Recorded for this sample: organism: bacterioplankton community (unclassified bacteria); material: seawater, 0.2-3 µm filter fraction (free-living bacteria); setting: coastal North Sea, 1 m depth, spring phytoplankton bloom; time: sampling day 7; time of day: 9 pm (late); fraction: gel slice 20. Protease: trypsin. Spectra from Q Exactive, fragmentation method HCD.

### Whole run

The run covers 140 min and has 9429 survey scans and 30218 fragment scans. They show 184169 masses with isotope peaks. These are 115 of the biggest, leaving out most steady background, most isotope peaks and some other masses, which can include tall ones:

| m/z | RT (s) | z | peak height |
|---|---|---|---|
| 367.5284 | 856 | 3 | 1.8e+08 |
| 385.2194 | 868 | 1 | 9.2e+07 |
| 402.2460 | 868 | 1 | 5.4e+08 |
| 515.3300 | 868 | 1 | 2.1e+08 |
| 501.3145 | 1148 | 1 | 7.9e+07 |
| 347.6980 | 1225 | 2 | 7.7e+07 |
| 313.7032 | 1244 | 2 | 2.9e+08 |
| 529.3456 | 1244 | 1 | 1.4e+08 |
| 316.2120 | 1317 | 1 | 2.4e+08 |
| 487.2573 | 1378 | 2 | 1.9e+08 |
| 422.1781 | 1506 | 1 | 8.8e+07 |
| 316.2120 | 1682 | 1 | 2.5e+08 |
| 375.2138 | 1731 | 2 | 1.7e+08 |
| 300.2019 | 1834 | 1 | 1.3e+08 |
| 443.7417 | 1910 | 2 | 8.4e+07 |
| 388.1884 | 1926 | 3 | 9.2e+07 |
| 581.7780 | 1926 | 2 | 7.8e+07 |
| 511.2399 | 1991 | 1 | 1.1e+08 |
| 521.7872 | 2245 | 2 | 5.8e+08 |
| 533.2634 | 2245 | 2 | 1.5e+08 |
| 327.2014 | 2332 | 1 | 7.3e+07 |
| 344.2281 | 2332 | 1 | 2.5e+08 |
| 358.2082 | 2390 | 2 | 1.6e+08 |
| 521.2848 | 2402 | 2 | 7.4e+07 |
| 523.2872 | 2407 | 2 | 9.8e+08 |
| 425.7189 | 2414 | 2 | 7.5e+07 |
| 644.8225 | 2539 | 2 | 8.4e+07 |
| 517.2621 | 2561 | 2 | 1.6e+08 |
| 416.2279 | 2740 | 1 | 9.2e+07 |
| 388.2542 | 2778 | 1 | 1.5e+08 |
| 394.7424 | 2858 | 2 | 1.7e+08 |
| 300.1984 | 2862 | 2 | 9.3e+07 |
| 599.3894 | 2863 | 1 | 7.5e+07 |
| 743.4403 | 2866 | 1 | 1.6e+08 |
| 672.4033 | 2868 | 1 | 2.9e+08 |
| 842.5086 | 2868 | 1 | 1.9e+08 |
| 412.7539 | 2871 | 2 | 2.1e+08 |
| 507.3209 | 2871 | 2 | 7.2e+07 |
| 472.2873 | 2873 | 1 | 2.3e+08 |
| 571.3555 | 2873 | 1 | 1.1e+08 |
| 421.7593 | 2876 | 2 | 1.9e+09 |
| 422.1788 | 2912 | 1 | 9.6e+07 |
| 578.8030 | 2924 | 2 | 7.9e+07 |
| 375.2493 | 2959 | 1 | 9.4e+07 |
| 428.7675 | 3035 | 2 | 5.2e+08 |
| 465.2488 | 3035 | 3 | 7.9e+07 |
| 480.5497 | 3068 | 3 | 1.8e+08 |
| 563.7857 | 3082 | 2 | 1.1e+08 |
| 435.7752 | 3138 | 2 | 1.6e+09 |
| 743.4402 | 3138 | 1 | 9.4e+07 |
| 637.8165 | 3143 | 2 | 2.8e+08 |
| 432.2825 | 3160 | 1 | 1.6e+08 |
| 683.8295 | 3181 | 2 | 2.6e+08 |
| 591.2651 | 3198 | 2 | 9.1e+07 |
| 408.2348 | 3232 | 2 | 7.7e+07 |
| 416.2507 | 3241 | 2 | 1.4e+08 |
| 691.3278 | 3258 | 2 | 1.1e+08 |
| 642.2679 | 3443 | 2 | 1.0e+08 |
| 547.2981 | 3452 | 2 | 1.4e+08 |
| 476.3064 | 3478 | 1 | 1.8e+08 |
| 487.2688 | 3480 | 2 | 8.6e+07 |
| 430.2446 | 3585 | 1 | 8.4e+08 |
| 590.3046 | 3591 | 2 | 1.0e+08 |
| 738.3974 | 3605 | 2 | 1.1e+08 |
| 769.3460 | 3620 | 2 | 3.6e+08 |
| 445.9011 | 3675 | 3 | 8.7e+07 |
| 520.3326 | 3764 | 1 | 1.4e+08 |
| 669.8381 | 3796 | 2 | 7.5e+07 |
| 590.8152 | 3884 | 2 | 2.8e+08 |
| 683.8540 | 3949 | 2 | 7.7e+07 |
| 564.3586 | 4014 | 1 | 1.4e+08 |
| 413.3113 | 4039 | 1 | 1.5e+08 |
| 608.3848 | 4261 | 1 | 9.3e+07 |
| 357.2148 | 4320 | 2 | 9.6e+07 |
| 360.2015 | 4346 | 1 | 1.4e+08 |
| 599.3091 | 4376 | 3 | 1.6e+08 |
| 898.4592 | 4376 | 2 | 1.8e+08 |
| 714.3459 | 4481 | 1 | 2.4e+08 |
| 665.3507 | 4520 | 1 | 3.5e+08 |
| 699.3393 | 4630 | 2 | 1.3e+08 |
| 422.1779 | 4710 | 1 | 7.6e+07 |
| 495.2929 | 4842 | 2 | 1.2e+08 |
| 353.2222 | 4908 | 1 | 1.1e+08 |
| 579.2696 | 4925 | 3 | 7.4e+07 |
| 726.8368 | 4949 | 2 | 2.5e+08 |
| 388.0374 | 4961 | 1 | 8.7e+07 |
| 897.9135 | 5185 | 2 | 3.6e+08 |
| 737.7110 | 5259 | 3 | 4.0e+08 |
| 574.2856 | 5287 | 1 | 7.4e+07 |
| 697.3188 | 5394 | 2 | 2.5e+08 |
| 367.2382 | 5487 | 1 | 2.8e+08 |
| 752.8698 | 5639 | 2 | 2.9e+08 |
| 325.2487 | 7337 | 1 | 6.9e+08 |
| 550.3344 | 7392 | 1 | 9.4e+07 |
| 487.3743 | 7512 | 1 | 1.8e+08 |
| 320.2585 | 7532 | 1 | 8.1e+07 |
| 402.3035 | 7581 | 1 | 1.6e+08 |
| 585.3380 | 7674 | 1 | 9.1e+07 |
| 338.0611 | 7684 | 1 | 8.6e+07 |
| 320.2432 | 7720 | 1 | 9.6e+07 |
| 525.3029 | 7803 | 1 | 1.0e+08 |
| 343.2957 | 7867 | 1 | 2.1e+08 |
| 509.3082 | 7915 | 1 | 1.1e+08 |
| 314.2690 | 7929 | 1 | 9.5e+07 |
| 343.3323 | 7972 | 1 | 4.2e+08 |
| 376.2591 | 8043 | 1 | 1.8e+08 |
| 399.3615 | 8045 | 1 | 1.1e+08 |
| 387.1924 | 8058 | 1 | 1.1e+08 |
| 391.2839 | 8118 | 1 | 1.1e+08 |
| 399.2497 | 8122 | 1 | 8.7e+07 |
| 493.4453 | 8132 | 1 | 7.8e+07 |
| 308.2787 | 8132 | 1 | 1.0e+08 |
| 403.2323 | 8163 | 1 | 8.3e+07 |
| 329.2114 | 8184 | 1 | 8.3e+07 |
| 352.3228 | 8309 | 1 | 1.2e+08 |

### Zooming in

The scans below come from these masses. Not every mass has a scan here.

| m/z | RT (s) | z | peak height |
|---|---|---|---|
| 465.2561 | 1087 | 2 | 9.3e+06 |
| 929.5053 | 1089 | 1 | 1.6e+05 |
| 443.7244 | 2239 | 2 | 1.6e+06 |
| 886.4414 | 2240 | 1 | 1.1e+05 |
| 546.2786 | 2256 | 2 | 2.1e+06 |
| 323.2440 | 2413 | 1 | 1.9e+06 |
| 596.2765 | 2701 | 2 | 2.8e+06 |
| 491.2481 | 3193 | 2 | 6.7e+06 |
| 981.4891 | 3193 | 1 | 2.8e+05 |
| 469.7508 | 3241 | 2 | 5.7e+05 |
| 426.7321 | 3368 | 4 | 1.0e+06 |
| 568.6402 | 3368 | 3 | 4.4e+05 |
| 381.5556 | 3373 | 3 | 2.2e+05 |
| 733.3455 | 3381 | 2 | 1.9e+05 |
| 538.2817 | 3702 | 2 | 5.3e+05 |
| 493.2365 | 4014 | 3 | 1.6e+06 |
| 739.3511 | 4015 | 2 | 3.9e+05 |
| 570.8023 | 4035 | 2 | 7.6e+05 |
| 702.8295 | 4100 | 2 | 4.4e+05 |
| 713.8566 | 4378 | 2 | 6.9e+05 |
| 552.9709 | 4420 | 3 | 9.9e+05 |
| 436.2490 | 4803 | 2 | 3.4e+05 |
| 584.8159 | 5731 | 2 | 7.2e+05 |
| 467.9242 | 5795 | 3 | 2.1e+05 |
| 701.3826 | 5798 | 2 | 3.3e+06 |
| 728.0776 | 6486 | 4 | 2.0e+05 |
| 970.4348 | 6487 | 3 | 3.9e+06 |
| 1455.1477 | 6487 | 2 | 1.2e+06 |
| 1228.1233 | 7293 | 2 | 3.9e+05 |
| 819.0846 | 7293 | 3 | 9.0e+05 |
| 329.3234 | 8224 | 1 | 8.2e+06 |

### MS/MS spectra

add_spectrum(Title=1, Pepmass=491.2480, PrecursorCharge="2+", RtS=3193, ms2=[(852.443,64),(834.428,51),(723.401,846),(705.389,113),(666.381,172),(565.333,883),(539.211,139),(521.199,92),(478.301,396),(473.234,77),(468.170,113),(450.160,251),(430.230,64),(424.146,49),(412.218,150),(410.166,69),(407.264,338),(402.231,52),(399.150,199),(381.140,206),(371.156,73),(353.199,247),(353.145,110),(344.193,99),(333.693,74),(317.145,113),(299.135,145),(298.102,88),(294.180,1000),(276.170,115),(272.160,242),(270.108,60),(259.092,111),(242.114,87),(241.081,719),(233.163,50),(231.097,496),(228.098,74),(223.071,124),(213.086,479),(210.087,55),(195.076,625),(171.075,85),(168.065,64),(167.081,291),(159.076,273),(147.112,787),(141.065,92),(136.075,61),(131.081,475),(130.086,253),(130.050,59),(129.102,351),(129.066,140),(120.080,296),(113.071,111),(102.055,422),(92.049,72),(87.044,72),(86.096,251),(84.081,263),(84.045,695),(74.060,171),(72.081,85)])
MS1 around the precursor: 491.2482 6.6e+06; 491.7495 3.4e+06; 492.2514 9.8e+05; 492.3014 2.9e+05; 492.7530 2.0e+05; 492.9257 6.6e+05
Marked peaks: y1 147.112 | y2 294.180 | y3 407.264 | y4 478.301 | y5 565.333 | y6 666.381 | y6++ 333.693 | y7 723.401 | y8 852.443 | b2 259.092 | y1-H2O 129.102 | y1-NH3 130.086 | y2-H2O 276.170 | y7-H2O 705.389 | y7-H2O++ 353.199 | y8-H2O 834.428 | b2-H2O 241.081 | b3-H2O 298.102 | b4-H2O 399.150 | a1 102.055 | a2 231.097 | internal-GT-CO 131.081 | internal-GT-H2O 141.065 | internal-GT 159.076 | internal-SAL 272.160 | internal-GTSA 317.145 | Imm-T 74.060 | Imm-E-H2O 84.045 | Imm-K-NH3 84.081 | Imm-L/I 86.096 | Imm-F 120.080
Putative peptide: EEGTSALFK
Estimated confidence: 0.99

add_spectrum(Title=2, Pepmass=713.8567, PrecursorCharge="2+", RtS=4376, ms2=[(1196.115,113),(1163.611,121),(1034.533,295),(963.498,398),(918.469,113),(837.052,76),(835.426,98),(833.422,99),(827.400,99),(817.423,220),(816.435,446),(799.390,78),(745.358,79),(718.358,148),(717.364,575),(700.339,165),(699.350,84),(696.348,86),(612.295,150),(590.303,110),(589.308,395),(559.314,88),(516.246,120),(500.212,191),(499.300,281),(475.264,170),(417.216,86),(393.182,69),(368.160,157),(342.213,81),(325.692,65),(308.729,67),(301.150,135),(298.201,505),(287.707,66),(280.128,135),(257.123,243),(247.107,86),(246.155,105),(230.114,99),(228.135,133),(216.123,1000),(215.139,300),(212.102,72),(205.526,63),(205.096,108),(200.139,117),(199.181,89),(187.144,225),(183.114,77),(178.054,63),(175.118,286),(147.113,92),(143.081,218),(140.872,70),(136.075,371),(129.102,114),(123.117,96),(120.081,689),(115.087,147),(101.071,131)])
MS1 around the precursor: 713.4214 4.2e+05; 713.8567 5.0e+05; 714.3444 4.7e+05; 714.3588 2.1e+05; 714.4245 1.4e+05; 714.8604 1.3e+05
Marked peaks: y1 175.118 | y2 246.155 | y4 475.264 | y5 589.308 | y6 717.364 | y7 816.435 | y8 963.498 | y9 1034.533 | b3 393.182 | y6-H2O 699.350 | y6-NH3 700.339 | b2-H2O 247.107 | internal-TQA 301.150 | Imm-Q 101.071 | Imm-F 120.081 | Imm-Y 136.075
Putative peptide: YTQAFVQNTQAR
Estimated confidence: 0.99

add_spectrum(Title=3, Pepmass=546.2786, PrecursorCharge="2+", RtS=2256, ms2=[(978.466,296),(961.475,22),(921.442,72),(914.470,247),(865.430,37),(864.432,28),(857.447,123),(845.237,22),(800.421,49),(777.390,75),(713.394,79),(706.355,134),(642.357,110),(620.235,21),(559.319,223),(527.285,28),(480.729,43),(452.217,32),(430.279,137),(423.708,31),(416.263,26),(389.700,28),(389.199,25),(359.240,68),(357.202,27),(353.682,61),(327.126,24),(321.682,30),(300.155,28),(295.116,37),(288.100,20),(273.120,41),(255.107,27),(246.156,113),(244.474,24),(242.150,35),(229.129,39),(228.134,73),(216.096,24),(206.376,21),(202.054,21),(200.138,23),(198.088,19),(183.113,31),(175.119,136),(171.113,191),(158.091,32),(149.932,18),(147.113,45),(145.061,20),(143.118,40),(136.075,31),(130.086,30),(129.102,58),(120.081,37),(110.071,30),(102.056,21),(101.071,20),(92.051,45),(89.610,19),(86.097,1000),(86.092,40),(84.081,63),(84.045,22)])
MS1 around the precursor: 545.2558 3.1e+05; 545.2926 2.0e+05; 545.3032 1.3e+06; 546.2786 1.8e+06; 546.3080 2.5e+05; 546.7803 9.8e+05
Marked peaks: nothing assigned
Putative peptide: no reliable match

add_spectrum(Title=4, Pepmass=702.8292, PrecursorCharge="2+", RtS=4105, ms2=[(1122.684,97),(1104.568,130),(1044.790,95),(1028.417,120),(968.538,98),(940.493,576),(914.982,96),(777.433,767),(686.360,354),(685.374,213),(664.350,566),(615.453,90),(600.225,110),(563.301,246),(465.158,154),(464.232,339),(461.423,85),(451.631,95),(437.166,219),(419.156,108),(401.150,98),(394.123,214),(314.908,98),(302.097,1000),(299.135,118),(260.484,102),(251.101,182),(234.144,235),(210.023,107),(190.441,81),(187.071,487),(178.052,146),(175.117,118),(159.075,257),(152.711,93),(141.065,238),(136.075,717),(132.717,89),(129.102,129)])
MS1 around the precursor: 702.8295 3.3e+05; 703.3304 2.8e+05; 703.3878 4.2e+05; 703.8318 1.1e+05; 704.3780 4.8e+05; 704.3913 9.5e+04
Marked peaks: y2 234.144 | y4 464.232 | y5 563.301 | y6 664.350 | y7 777.433 | y8 940.493 | b2 187.071 | b3 302.097 | b4 465.158 | y1-H2O 129.102 | a2 159.075 | a4 437.166 | internal-DDY 394.123 | Imm-Y 136.075
Putative peptide: ADDYYLTVTESK
Estimated confidence: 0.99

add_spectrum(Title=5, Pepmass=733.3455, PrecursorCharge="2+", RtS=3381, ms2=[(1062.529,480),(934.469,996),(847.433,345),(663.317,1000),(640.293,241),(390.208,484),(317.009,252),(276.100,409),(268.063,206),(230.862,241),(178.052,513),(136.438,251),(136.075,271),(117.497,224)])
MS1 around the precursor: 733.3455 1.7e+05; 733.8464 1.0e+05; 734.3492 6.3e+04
Marked peaks: y4 390.208 | y6 663.317 | y8 847.433 | y9 934.469 | y10 1062.529 | b3 276.100
Putative peptide: AGM[+15.9949]QQSAISWGTGR
Estimated confidence: 0.90

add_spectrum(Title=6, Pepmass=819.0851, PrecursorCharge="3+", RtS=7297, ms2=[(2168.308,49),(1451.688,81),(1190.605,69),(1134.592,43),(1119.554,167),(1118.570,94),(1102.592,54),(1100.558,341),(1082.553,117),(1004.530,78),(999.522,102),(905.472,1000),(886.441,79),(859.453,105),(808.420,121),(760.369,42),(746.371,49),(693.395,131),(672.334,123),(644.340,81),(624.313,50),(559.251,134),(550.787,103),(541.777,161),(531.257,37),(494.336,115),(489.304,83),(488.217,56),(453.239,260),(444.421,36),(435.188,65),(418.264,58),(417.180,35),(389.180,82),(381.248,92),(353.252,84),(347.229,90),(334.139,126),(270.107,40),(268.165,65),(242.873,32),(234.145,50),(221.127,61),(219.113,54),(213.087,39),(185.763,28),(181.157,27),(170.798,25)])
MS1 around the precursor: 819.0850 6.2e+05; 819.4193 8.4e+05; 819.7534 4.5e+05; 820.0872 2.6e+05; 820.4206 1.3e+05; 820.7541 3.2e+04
Marked peaks: y2 234.145 | y3 347.229 | y4 418.264 | y5 489.304 | y7 693.395 | y8 808.420 | y9 905.472 | y9++ 453.239 | b3 268.165 | internal-PDG 270.107 | internal-PDGFA 488.217 | internal-PDGFAA 559.251
Putative peptide: LPGAISFDGTQFSDIPDGFAALSK picked at isotope +1
Estimated confidence: 0.90

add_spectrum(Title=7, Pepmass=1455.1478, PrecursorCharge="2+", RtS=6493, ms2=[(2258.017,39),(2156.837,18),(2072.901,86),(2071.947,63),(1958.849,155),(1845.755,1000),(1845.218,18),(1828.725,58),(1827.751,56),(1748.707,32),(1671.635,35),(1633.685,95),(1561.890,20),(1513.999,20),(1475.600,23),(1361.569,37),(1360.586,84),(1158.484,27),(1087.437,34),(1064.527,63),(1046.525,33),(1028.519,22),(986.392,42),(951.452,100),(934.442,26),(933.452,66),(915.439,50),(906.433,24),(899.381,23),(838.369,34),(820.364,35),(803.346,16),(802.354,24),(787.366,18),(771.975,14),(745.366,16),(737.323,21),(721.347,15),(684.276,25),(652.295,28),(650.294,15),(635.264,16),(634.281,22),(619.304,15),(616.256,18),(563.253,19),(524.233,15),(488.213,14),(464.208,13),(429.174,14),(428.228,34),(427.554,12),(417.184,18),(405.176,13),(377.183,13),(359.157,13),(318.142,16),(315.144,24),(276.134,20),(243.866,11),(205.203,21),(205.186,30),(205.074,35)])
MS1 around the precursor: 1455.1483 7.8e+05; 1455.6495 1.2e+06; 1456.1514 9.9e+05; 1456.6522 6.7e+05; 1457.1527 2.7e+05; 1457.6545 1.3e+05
Marked peaks: y5 684.276 | y7 899.381 | y8 986.392 | y9 1087.437 | y10 1158.484 | y12 1360.586 | y13 1475.600 | y15 1633.685 | y16 1748.707 | y17 1845.755 | y18 1958.849 | y19 2071.947 | y20 2258.017 | b5 524.233 | b6 652.295 | b7 838.369 | b8 951.452 | b9 1064.527 | y17-H2O 1827.751 | y17-NH3 1828.725 | b4-H2O 359.157 | b6-H2O 634.281 | b6-NH3 635.264 | b7-H2O 820.364 | b8-H2O 933.452 | b8-NH3 934.442 | b9-H2O 1046.525 | internal-FQ 276.134 | internal-QW 315.144 | internal-TFQ 377.183 | internal-QWL 428.228
Putative peptide: TSSTFQWLIPDSADTTATSTNC[+57.0215]AYDR
Estimated confidence: 0.99

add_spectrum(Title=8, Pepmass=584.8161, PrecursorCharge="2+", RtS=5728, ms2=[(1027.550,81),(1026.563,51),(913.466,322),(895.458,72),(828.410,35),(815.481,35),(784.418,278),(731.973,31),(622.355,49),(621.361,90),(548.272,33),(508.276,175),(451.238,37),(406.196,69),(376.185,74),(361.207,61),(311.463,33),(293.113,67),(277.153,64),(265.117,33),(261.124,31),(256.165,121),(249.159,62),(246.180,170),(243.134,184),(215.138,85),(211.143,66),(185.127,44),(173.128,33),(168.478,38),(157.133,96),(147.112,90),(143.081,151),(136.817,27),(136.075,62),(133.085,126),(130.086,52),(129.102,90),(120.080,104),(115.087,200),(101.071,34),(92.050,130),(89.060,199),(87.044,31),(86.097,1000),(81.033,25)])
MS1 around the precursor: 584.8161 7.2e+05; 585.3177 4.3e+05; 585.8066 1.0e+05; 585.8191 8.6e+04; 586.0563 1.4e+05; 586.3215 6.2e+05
Marked peaks: y1 147.112 | y2 246.180 | y3 361.207 | y4 508.276 | y5 621.361 | y6 784.418 | y7 913.466 | b2 143.081 | b3 256.165 | b5 548.272 | y1-H2O 129.102 | y1-NH3 130.086 | y7-H2O 895.458 | a2 115.087 | internal-AI-CO 157.133 | internal-AI 185.127 | internal-IE-CO 215.138 | internal-IE 243.134 | internal-YL-CO 249.159 | internal-EY-CO 265.117 | internal-YL 277.153 | internal-EY 293.113 | internal-LFD 376.185 | internal-IEY 406.196 | Imm-L/I 86.097 | Imm-F 120.080 | Imm-Y 136.075
Putative peptide: AAIEYLFDVK
Estimated confidence: 0.99

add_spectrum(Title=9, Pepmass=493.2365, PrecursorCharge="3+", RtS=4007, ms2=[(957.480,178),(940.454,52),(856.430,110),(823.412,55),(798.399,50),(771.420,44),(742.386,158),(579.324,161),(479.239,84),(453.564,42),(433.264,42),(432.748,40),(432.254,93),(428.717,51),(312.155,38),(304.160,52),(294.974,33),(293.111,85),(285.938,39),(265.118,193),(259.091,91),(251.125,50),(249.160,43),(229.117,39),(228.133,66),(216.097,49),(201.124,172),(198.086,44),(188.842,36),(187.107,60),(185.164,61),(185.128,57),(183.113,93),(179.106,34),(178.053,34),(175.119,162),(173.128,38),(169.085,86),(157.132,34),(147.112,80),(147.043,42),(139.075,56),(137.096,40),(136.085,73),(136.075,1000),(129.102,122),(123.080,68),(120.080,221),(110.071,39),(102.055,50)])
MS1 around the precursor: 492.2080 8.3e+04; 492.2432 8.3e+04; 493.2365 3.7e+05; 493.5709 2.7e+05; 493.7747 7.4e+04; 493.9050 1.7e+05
Marked peaks: y1 175.119 | y2 304.160 | y3 432.254 | y4 579.324 | y5 742.386 | y6 856.430 | y6++ 428.717 | y7 957.480 | y7++ 479.239 | b2 293.111 | y7-NH3 940.454 | a2 265.118 | internal-VT-CO 173.128 | internal-VT-H2O 183.113 | internal-TN-H2O 198.086 | internal-VT 201.124 | internal-TN 216.097 | internal-EV 229.117 | internal-EE 259.091 | Imm-E 102.055 | Imm-F 120.080 | Imm-Y 136.075
Putative peptide: YEEVTNYFKER
Estimated confidence: 0.99

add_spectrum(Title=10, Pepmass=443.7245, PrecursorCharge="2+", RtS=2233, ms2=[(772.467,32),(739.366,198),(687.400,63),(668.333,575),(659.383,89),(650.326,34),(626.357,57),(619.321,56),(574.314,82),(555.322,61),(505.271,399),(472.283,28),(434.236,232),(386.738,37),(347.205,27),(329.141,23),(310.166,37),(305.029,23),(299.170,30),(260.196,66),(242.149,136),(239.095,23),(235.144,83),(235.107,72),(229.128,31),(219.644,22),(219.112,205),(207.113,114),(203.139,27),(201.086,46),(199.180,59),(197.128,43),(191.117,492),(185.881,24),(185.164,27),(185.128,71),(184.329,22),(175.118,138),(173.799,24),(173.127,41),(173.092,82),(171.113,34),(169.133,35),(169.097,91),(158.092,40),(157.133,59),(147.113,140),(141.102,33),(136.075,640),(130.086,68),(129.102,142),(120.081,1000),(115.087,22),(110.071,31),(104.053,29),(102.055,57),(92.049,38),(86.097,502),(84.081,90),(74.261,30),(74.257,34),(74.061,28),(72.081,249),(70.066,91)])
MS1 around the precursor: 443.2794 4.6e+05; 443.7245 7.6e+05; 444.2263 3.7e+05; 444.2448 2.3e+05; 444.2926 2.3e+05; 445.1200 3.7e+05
Marked peaks: y1 175.118 | y3 347.205 | y4 434.236 | y5 505.271 | y6 668.333 | y7 739.366 | b2 219.112 | y1-NH3 158.092 | y2-NH3 229.128 | y6-H2O 650.326 | a2 191.117 | internal-TA 173.092 | internal-AY-CO 207.113 | internal-AY 235.107 | Imm-T 74.061 | Imm-F 120.081 | Imm-Y 136.075
Putative peptide: FAYASTAR
Estimated confidence: 0.99

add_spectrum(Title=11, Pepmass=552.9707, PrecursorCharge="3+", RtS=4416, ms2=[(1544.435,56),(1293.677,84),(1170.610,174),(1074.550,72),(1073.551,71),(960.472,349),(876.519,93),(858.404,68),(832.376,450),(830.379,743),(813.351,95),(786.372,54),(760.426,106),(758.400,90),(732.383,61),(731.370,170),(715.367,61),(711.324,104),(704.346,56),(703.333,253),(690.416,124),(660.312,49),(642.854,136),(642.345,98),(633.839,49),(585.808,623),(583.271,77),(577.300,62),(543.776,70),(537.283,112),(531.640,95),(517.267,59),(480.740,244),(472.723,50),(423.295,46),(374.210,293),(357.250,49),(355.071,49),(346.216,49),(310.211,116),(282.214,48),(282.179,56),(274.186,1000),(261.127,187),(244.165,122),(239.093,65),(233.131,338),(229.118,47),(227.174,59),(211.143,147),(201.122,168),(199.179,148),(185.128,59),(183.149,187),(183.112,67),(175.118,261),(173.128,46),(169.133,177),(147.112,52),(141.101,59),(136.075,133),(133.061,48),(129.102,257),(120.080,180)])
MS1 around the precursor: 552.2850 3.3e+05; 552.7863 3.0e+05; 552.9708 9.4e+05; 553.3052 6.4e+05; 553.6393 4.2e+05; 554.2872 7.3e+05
Marked peaks: nothing assigned
Putative peptide: not identified

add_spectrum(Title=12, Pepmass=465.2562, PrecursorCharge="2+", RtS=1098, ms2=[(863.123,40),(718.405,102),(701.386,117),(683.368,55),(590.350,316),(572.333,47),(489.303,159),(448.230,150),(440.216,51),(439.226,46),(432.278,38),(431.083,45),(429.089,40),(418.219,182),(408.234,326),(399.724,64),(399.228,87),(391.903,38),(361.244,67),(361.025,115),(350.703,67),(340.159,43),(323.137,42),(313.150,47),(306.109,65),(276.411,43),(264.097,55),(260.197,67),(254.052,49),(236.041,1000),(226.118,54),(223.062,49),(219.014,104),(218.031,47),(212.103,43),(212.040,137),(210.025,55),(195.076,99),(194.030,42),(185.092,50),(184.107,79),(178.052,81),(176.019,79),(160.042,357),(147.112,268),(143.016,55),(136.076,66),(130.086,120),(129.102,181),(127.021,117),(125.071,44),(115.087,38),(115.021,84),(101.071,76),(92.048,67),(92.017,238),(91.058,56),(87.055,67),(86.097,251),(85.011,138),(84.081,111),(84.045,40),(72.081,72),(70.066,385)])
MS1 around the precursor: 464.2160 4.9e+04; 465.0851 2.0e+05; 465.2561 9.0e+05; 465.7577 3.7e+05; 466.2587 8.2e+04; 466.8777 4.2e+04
Marked peaks: y1 147.112 | y2 260.197 | y3 361.244 | y4 432.278 | y5 489.303 | y6 590.350 | y7 718.405 | y8++ 408.234 | b2 212.103 | b3 340.159 | y1-H2O 129.102 | y1-NH3 130.086 | y6-H2O 572.333 | y7-NH3 701.386 | y7-H2O++ 350.703 | y8-H2O++ 399.228 | y8-NH3++ 399.724 | b2-NH3 195.076 | b3-NH3 323.137 | a1 87.055 | a2 184.107 | Imm-P 70.066 | Imm-Q-NH3 84.045 | Imm-K-NH3 84.081 | Imm-L/I 86.097 | Imm-Q 101.071
Putative peptide: NPQTGATIK
Estimated confidence: 0.99

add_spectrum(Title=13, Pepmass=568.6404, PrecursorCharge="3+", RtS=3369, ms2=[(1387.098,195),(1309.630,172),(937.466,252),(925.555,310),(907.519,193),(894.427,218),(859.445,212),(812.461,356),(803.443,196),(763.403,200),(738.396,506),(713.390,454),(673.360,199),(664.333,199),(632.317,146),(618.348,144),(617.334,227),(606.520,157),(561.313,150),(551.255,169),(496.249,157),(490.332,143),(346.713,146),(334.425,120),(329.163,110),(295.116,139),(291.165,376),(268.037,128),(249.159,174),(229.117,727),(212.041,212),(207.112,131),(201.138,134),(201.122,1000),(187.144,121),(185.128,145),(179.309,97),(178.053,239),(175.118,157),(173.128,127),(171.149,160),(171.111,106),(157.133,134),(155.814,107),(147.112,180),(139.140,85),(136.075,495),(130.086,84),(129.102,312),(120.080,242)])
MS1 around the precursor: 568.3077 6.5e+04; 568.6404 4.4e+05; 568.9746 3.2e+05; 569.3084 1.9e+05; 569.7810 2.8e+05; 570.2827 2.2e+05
Marked peaks: y1 147.112 | y3 291.165 | y7 713.390 | y8 812.461 | y12++ 617.334 | y14++ 738.396 | b2 229.117 | y1-H2O 129.102 | y1-NH3 130.086 | a2 201.122
Putative peptide: VELENGHIVTAHISGK
Estimated confidence: 0.90

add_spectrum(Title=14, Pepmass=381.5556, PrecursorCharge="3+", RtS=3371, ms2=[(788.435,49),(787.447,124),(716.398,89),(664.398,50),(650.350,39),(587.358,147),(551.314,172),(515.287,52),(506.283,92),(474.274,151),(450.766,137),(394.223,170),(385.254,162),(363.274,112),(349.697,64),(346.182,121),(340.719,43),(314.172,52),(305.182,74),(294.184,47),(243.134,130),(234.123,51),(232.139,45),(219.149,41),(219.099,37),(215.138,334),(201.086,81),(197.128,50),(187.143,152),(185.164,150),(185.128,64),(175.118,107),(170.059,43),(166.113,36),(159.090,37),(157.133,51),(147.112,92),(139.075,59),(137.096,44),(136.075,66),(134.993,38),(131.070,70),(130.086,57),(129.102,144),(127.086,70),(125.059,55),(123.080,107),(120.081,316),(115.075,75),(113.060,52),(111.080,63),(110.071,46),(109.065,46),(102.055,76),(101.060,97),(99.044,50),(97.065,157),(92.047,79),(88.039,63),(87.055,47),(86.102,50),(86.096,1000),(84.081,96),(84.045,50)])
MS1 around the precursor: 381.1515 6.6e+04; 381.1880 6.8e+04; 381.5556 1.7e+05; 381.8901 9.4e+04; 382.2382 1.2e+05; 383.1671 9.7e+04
Marked peaks: y1 175.118 | y2 232.139 | y3 346.182 | y4 474.274 | y5 587.358 | y5++ 294.184 | y6 716.398 | y7 787.447 | y7++ 394.223 | y8++ 450.766 | y9++ 515.287 | b2 243.134 | y6-H2O++ 349.697 | y9-H2O++ 506.283 | a2 215.138 | internal-LA-CO 157.133 | internal-LA 185.128 | internal-AE 201.086 | internal-ELA 314.172 | Imm-E-H2O 84.045 | Imm-K-NH3 84.081 | Imm-L/I 86.096 | Imm-N 87.055 | Imm-E 102.055
Putative peptide: LELAEIKNGR
Estimated confidence: 0.99

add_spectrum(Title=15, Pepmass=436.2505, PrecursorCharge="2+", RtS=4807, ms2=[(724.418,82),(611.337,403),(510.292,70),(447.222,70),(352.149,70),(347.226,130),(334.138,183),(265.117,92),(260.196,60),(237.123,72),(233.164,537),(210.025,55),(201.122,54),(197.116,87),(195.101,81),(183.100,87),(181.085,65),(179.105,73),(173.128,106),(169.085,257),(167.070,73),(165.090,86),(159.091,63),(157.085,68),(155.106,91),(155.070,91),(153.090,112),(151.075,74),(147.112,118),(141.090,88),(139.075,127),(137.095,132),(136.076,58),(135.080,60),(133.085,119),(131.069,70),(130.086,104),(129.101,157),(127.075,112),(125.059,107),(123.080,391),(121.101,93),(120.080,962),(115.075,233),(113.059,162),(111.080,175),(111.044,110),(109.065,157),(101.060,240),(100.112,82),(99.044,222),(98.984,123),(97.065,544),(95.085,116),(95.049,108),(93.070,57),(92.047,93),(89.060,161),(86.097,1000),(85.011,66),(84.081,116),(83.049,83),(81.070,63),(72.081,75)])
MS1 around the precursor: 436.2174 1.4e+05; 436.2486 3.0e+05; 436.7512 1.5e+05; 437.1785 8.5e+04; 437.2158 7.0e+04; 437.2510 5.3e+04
Marked peaks: y1 147.112 | y2 260.196 | y3 347.226 | y4 510.292 | y5 611.337 | y6 724.418 | y1-H2O 129.101 | y1-NH3 130.086 | a2 233.164 | internal-TYS-H2O 334.138 | internal-TYS 352.149 | Imm-K-NH3 84.081 | Imm-L/I 86.097 | Imm-F 120.080 | Imm-Y 136.076
Putative peptide: FITYSIK
Estimated confidence: 0.95

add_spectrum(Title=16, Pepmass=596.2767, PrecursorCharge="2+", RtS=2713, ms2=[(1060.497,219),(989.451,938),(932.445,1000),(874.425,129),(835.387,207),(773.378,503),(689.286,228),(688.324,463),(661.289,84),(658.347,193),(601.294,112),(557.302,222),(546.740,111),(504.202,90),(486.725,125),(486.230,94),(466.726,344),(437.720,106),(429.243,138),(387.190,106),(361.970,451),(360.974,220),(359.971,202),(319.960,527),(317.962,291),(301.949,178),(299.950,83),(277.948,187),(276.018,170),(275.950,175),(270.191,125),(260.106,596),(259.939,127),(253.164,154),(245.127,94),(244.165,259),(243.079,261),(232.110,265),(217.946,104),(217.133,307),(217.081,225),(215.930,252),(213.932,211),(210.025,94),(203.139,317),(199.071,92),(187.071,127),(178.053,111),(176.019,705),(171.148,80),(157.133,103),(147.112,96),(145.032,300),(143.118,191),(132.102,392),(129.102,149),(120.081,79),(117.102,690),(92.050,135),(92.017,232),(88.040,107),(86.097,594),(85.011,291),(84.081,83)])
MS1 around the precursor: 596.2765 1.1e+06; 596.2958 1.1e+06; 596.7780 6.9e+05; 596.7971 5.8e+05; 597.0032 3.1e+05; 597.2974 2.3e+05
Marked peaks: y1 147.112 | y2 244.165 | y4 429.243 | y6 601.294 | y7 688.324 | y8 835.387 | y9 932.445 | y9++ 466.726 | y10++ 546.740 | b2 260.106 | y1-H2O 129.102 | a2 232.110 | Imm-K-NH3 84.081 | Imm-D 88.040 | Imm-F 120.081
Putative peptide: VC[+57.0215]PFSGDNAPK
Estimated confidence: 0.99

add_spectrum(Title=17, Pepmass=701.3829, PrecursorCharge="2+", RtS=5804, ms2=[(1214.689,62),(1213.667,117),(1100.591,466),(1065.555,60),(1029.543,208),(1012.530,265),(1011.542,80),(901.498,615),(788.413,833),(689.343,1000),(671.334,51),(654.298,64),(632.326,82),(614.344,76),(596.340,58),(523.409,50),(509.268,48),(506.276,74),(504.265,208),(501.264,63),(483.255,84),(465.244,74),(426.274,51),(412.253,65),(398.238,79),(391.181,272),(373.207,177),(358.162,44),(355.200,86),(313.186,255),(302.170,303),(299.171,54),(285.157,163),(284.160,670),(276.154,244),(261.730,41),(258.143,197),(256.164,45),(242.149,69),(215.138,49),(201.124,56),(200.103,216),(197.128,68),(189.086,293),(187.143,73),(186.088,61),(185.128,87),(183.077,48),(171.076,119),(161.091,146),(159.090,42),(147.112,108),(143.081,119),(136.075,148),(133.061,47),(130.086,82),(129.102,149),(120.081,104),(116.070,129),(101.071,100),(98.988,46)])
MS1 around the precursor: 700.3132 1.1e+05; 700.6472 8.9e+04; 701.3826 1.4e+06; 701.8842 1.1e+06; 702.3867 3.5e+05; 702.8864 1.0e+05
Marked peaks: y1 147.112 | y2 276.154 | y3 391.181 | y4 504.265 | y5 632.326 | y6 689.343 | y7 788.413 | y8 901.498 | y9 1029.543 | y10 1100.591 | y11 1213.667 | b2 189.086 | b3 302.170 | b4 373.207 | b5 501.264 | b6 614.344 | y1-H2O 129.102 | y1-NH3 130.086 | y2-H2O 258.143 | y6-H2O 671.334 | y9-H2O 1011.542 | y9-NH3 1012.530 | y9-H2O++ 506.276 | b2-H2O 171.076 | b3-H2O 284.160 | b4-H2O 355.200 | b5-H2O 483.255 | b6-H2O 596.340 | a2 161.091 | internal-IA 185.128 | internal-GQ 186.088 | internal-TI-CO 187.143 | internal-TI-H2O 197.128 | internal-AQ 200.103 | internal-TI 215.138 | internal-QL 242.149 | internal-GQL 299.171 | internal-IAQ 313.186 | internal-LDE 358.162 | internal-QLVG 398.238 | internal-AQLV 412.253 | Imm-Q 101.071
Putative peptide: STIAQLVGQLDEK
Estimated confidence: 0.99

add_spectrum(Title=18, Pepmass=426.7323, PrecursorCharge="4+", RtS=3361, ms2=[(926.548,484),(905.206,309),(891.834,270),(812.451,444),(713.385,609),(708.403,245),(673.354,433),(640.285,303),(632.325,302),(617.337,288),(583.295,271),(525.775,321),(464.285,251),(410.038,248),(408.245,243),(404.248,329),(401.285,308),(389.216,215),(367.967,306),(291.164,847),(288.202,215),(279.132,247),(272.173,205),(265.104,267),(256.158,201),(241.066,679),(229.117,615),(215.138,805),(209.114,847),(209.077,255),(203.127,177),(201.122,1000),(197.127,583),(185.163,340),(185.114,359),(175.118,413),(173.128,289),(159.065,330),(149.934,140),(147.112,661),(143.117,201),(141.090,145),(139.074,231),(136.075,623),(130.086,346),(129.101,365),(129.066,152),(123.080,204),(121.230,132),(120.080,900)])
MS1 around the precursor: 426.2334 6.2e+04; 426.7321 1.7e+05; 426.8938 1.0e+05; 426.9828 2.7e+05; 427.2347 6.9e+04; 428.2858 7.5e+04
The same neutral mass as scan 13, in a different charge state and at about the same time. Shared peaks include scan 13's b2, y1, y3, y7, y8 and y12++.
Marked peaks: y1 147.112 | y3 291.164 | y4 404.248 | y7 713.385 | y8 812.451 | y12++ 617.337 | b2 229.117 | y1-H2O 129.101 | y1-NH3 130.086 | y13-NH3++ 673.354 | a2 201.122
Putative peptide: VELENGHIVTAHISGK
Estimated confidence: 0.90

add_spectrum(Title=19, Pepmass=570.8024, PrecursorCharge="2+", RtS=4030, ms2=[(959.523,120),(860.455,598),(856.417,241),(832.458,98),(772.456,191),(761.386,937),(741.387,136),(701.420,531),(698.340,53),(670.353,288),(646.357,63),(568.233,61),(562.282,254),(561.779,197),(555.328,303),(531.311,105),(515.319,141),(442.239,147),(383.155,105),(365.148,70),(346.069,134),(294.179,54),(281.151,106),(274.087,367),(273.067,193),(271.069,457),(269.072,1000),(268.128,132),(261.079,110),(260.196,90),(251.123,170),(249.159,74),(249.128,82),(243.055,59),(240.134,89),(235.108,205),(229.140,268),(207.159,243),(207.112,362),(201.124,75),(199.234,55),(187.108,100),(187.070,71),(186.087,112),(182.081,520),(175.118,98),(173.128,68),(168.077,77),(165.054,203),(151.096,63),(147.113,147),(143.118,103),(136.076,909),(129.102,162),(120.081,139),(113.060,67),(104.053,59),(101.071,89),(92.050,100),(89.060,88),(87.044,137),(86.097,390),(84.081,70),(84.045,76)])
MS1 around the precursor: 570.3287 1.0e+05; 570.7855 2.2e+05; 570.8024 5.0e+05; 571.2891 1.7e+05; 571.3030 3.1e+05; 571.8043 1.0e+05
Marked peaks: y1 182.081 | y2 281.151 | b6 646.357 | b7 761.386 | b8 860.455 | b9 959.523 | a8 832.458 | Imm-K-NH3 84.081 | Imm-M 104.053 | Imm-Y 136.076
Putative peptide: KTVVAM[+15.9949]DVVY
Estimated confidence: 0.55
Also possible: another sequence or form 0.45

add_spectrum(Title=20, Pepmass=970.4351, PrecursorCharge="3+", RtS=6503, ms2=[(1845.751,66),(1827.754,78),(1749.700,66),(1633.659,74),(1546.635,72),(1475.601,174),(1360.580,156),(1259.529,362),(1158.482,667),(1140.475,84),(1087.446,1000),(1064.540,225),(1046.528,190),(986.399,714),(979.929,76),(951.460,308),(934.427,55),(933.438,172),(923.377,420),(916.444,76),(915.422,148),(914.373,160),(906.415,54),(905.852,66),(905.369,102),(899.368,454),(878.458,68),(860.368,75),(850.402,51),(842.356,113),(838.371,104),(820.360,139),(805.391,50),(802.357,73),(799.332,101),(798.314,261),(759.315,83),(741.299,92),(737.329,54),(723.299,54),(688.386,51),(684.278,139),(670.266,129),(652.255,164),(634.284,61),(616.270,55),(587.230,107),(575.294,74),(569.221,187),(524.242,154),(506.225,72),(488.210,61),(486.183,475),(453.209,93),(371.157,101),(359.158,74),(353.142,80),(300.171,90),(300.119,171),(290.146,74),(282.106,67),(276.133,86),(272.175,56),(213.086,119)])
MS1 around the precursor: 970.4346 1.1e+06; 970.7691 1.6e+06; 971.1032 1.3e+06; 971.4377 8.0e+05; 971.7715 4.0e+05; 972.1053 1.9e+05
The same neutral mass as scan 7, in a different charge state and at about the same time. Shared peaks include that scan's y5, y7, y8, y9, y10, y12, y13 and y17.
Marked peaks: y2 290.146 | y3 453.209 | y5 684.278 | y6 798.314 | y7 899.368 | y8 986.399 | y9 1087.446 | y10 1158.482 | y11 1259.529 | y12 1360.580 | y13 1475.601 | y14 1546.635 | y17 1845.751 | y17++ 923.377 | y18++ 979.929 | b7 838.371 | b8 951.460 | b9 1064.540 | y10-H2O 1140.475 | y17-H2O 1827.754 | y17-H2O++ 914.373 | b4-H2O 359.158 | b5-H2O 506.225 | b6-H2O 634.284 | b7-H2O 820.360 | b8-H2O 933.438 | b8-NH3 934.427 | b9-H2O 1046.528 | internal-PD 213.086 | internal-WL-CO 272.175 | internal-FQ 276.133 | internal-PDS-H2O 282.106 | internal-PDS 300.119 | internal-WL 300.171 | internal-PDSA 371.157 | internal-PDSAD 486.183 | internal-FQWL 575.294 | internal-PDSADT 587.230
Putative peptide: TSSTFQWLIPDSADTTATSTNC[+57.0215]AYDR
Estimated confidence: 0.99

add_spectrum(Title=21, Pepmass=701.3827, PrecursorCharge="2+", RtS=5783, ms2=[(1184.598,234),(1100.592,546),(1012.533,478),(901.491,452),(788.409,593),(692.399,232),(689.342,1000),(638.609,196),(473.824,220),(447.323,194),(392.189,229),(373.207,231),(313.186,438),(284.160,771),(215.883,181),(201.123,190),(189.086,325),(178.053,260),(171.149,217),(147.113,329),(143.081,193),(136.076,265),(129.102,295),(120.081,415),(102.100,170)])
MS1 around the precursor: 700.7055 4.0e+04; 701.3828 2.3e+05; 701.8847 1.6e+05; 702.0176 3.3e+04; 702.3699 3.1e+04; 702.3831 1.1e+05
The same precursor as scan 17 and at about the same time. Shared peaks include scan 17's b2, b4, y1, y6, y7, y8 and y10.
Marked peaks: y1 147.113 | y6 689.342 | y7 788.409 | y8 901.491 | y10 1100.592 | b2 189.086 | b4 373.207 | y1-H2O 129.102 | y9-NH3 1012.533 | b3-H2O 284.160 | internal-IAQ 313.186
Putative peptide: STIAQLVGQLDEK
Estimated confidence: 0.99

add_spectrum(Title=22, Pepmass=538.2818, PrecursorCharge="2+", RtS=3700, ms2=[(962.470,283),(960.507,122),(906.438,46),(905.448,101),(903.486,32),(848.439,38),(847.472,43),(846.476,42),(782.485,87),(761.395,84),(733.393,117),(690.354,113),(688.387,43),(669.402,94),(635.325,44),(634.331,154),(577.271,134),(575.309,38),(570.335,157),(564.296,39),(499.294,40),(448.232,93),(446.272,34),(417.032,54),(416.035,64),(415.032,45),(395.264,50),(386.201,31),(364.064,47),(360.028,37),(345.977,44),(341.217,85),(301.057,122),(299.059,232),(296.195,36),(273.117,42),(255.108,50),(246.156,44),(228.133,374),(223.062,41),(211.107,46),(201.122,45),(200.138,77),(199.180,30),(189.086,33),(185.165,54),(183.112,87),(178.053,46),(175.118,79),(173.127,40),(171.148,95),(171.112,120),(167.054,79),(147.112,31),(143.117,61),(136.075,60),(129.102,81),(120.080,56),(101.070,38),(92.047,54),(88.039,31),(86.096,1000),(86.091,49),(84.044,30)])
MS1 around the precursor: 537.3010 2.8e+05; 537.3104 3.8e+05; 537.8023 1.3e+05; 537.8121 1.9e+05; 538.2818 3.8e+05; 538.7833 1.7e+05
Marked peaks: nothing assigned
Putative peptide: no peptide assigned

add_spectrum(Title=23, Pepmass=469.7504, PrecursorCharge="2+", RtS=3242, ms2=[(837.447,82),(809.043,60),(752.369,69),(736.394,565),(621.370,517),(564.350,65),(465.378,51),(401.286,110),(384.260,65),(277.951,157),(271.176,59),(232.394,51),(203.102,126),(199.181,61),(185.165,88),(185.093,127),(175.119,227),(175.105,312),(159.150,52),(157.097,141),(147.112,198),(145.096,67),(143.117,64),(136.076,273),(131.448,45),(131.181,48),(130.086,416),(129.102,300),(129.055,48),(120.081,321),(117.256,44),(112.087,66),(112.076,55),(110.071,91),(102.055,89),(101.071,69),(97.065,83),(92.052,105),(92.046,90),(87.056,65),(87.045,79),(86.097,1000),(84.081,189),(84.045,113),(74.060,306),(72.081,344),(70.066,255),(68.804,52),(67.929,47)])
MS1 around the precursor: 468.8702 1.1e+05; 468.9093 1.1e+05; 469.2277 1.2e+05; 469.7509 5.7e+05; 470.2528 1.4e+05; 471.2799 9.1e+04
Marked peaks: y1 175.119 | y3 401.286 | y4 564.350 | y5 621.370 | y6 736.394 | y7 837.447 | b2 203.102 | y2-NH3 271.176 | y3-NH3 384.260 | b2-H2O 185.093 | a1 74.060 | a2 175.105 | Imm-L/I 86.097 | Imm-R-NH3 112.087 | Imm-Y 136.076
Putative peptide: TTDGYLLR
Estimated confidence: 0.90

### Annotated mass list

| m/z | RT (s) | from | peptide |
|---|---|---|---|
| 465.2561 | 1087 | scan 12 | NPQTGATIK |
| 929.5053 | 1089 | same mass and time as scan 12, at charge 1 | NPQTGATIK |
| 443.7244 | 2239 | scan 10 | FAYASTAR |
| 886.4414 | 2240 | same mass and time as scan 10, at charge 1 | FAYASTAR |
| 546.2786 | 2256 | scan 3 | unknown |
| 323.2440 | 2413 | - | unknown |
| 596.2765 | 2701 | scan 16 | VC[+57.0215]PFSGDNAPK |
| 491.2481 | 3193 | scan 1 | EEGTSALFK |
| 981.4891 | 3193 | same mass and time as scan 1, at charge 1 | EEGTSALFK |
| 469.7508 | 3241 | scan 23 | TTDGYLLR |
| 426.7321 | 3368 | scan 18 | VELENGHIVTAHISGK |
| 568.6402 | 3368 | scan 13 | VELENGHIVTAHISGK |
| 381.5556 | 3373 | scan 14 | LELAEIKNGR |
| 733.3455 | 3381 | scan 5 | AGM[+15.9949]QQSAISWGTGR |
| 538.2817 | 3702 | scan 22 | unknown |
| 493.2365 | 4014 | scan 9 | YEEVTNYFKER |
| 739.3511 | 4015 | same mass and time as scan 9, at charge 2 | YEEVTNYFKER |
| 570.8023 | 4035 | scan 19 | KTVVAM[+15.9949]DVVY (uncertain) |
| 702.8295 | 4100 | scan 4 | ADDYYLTVTESK |
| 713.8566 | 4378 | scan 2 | YTQAFVQNTQAR |
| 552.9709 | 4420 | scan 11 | unknown |
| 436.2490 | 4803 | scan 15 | FITYSIK |
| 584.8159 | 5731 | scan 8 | AAIEYLFDVK |
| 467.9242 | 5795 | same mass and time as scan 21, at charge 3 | STIAQLVGQLDEK |
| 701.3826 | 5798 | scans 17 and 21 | STIAQLVGQLDEK |
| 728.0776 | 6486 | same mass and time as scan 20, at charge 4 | TSSTFQWLIPDSADTTATSTNC[+57.0215]AYDR |
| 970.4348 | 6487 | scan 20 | TSSTFQWLIPDSADTTATSTNC[+57.0215]AYDR |
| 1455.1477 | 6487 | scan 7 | TSSTFQWLIPDSADTTATSTNC[+57.0215]AYDR |
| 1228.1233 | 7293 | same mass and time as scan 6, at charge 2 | LPGAISFDGTQFSDIPDGFAALSK picked at isotope +1 |
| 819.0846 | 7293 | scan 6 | LPGAISFDGTQFSDIPDGFAALSK picked at isotope +1 |
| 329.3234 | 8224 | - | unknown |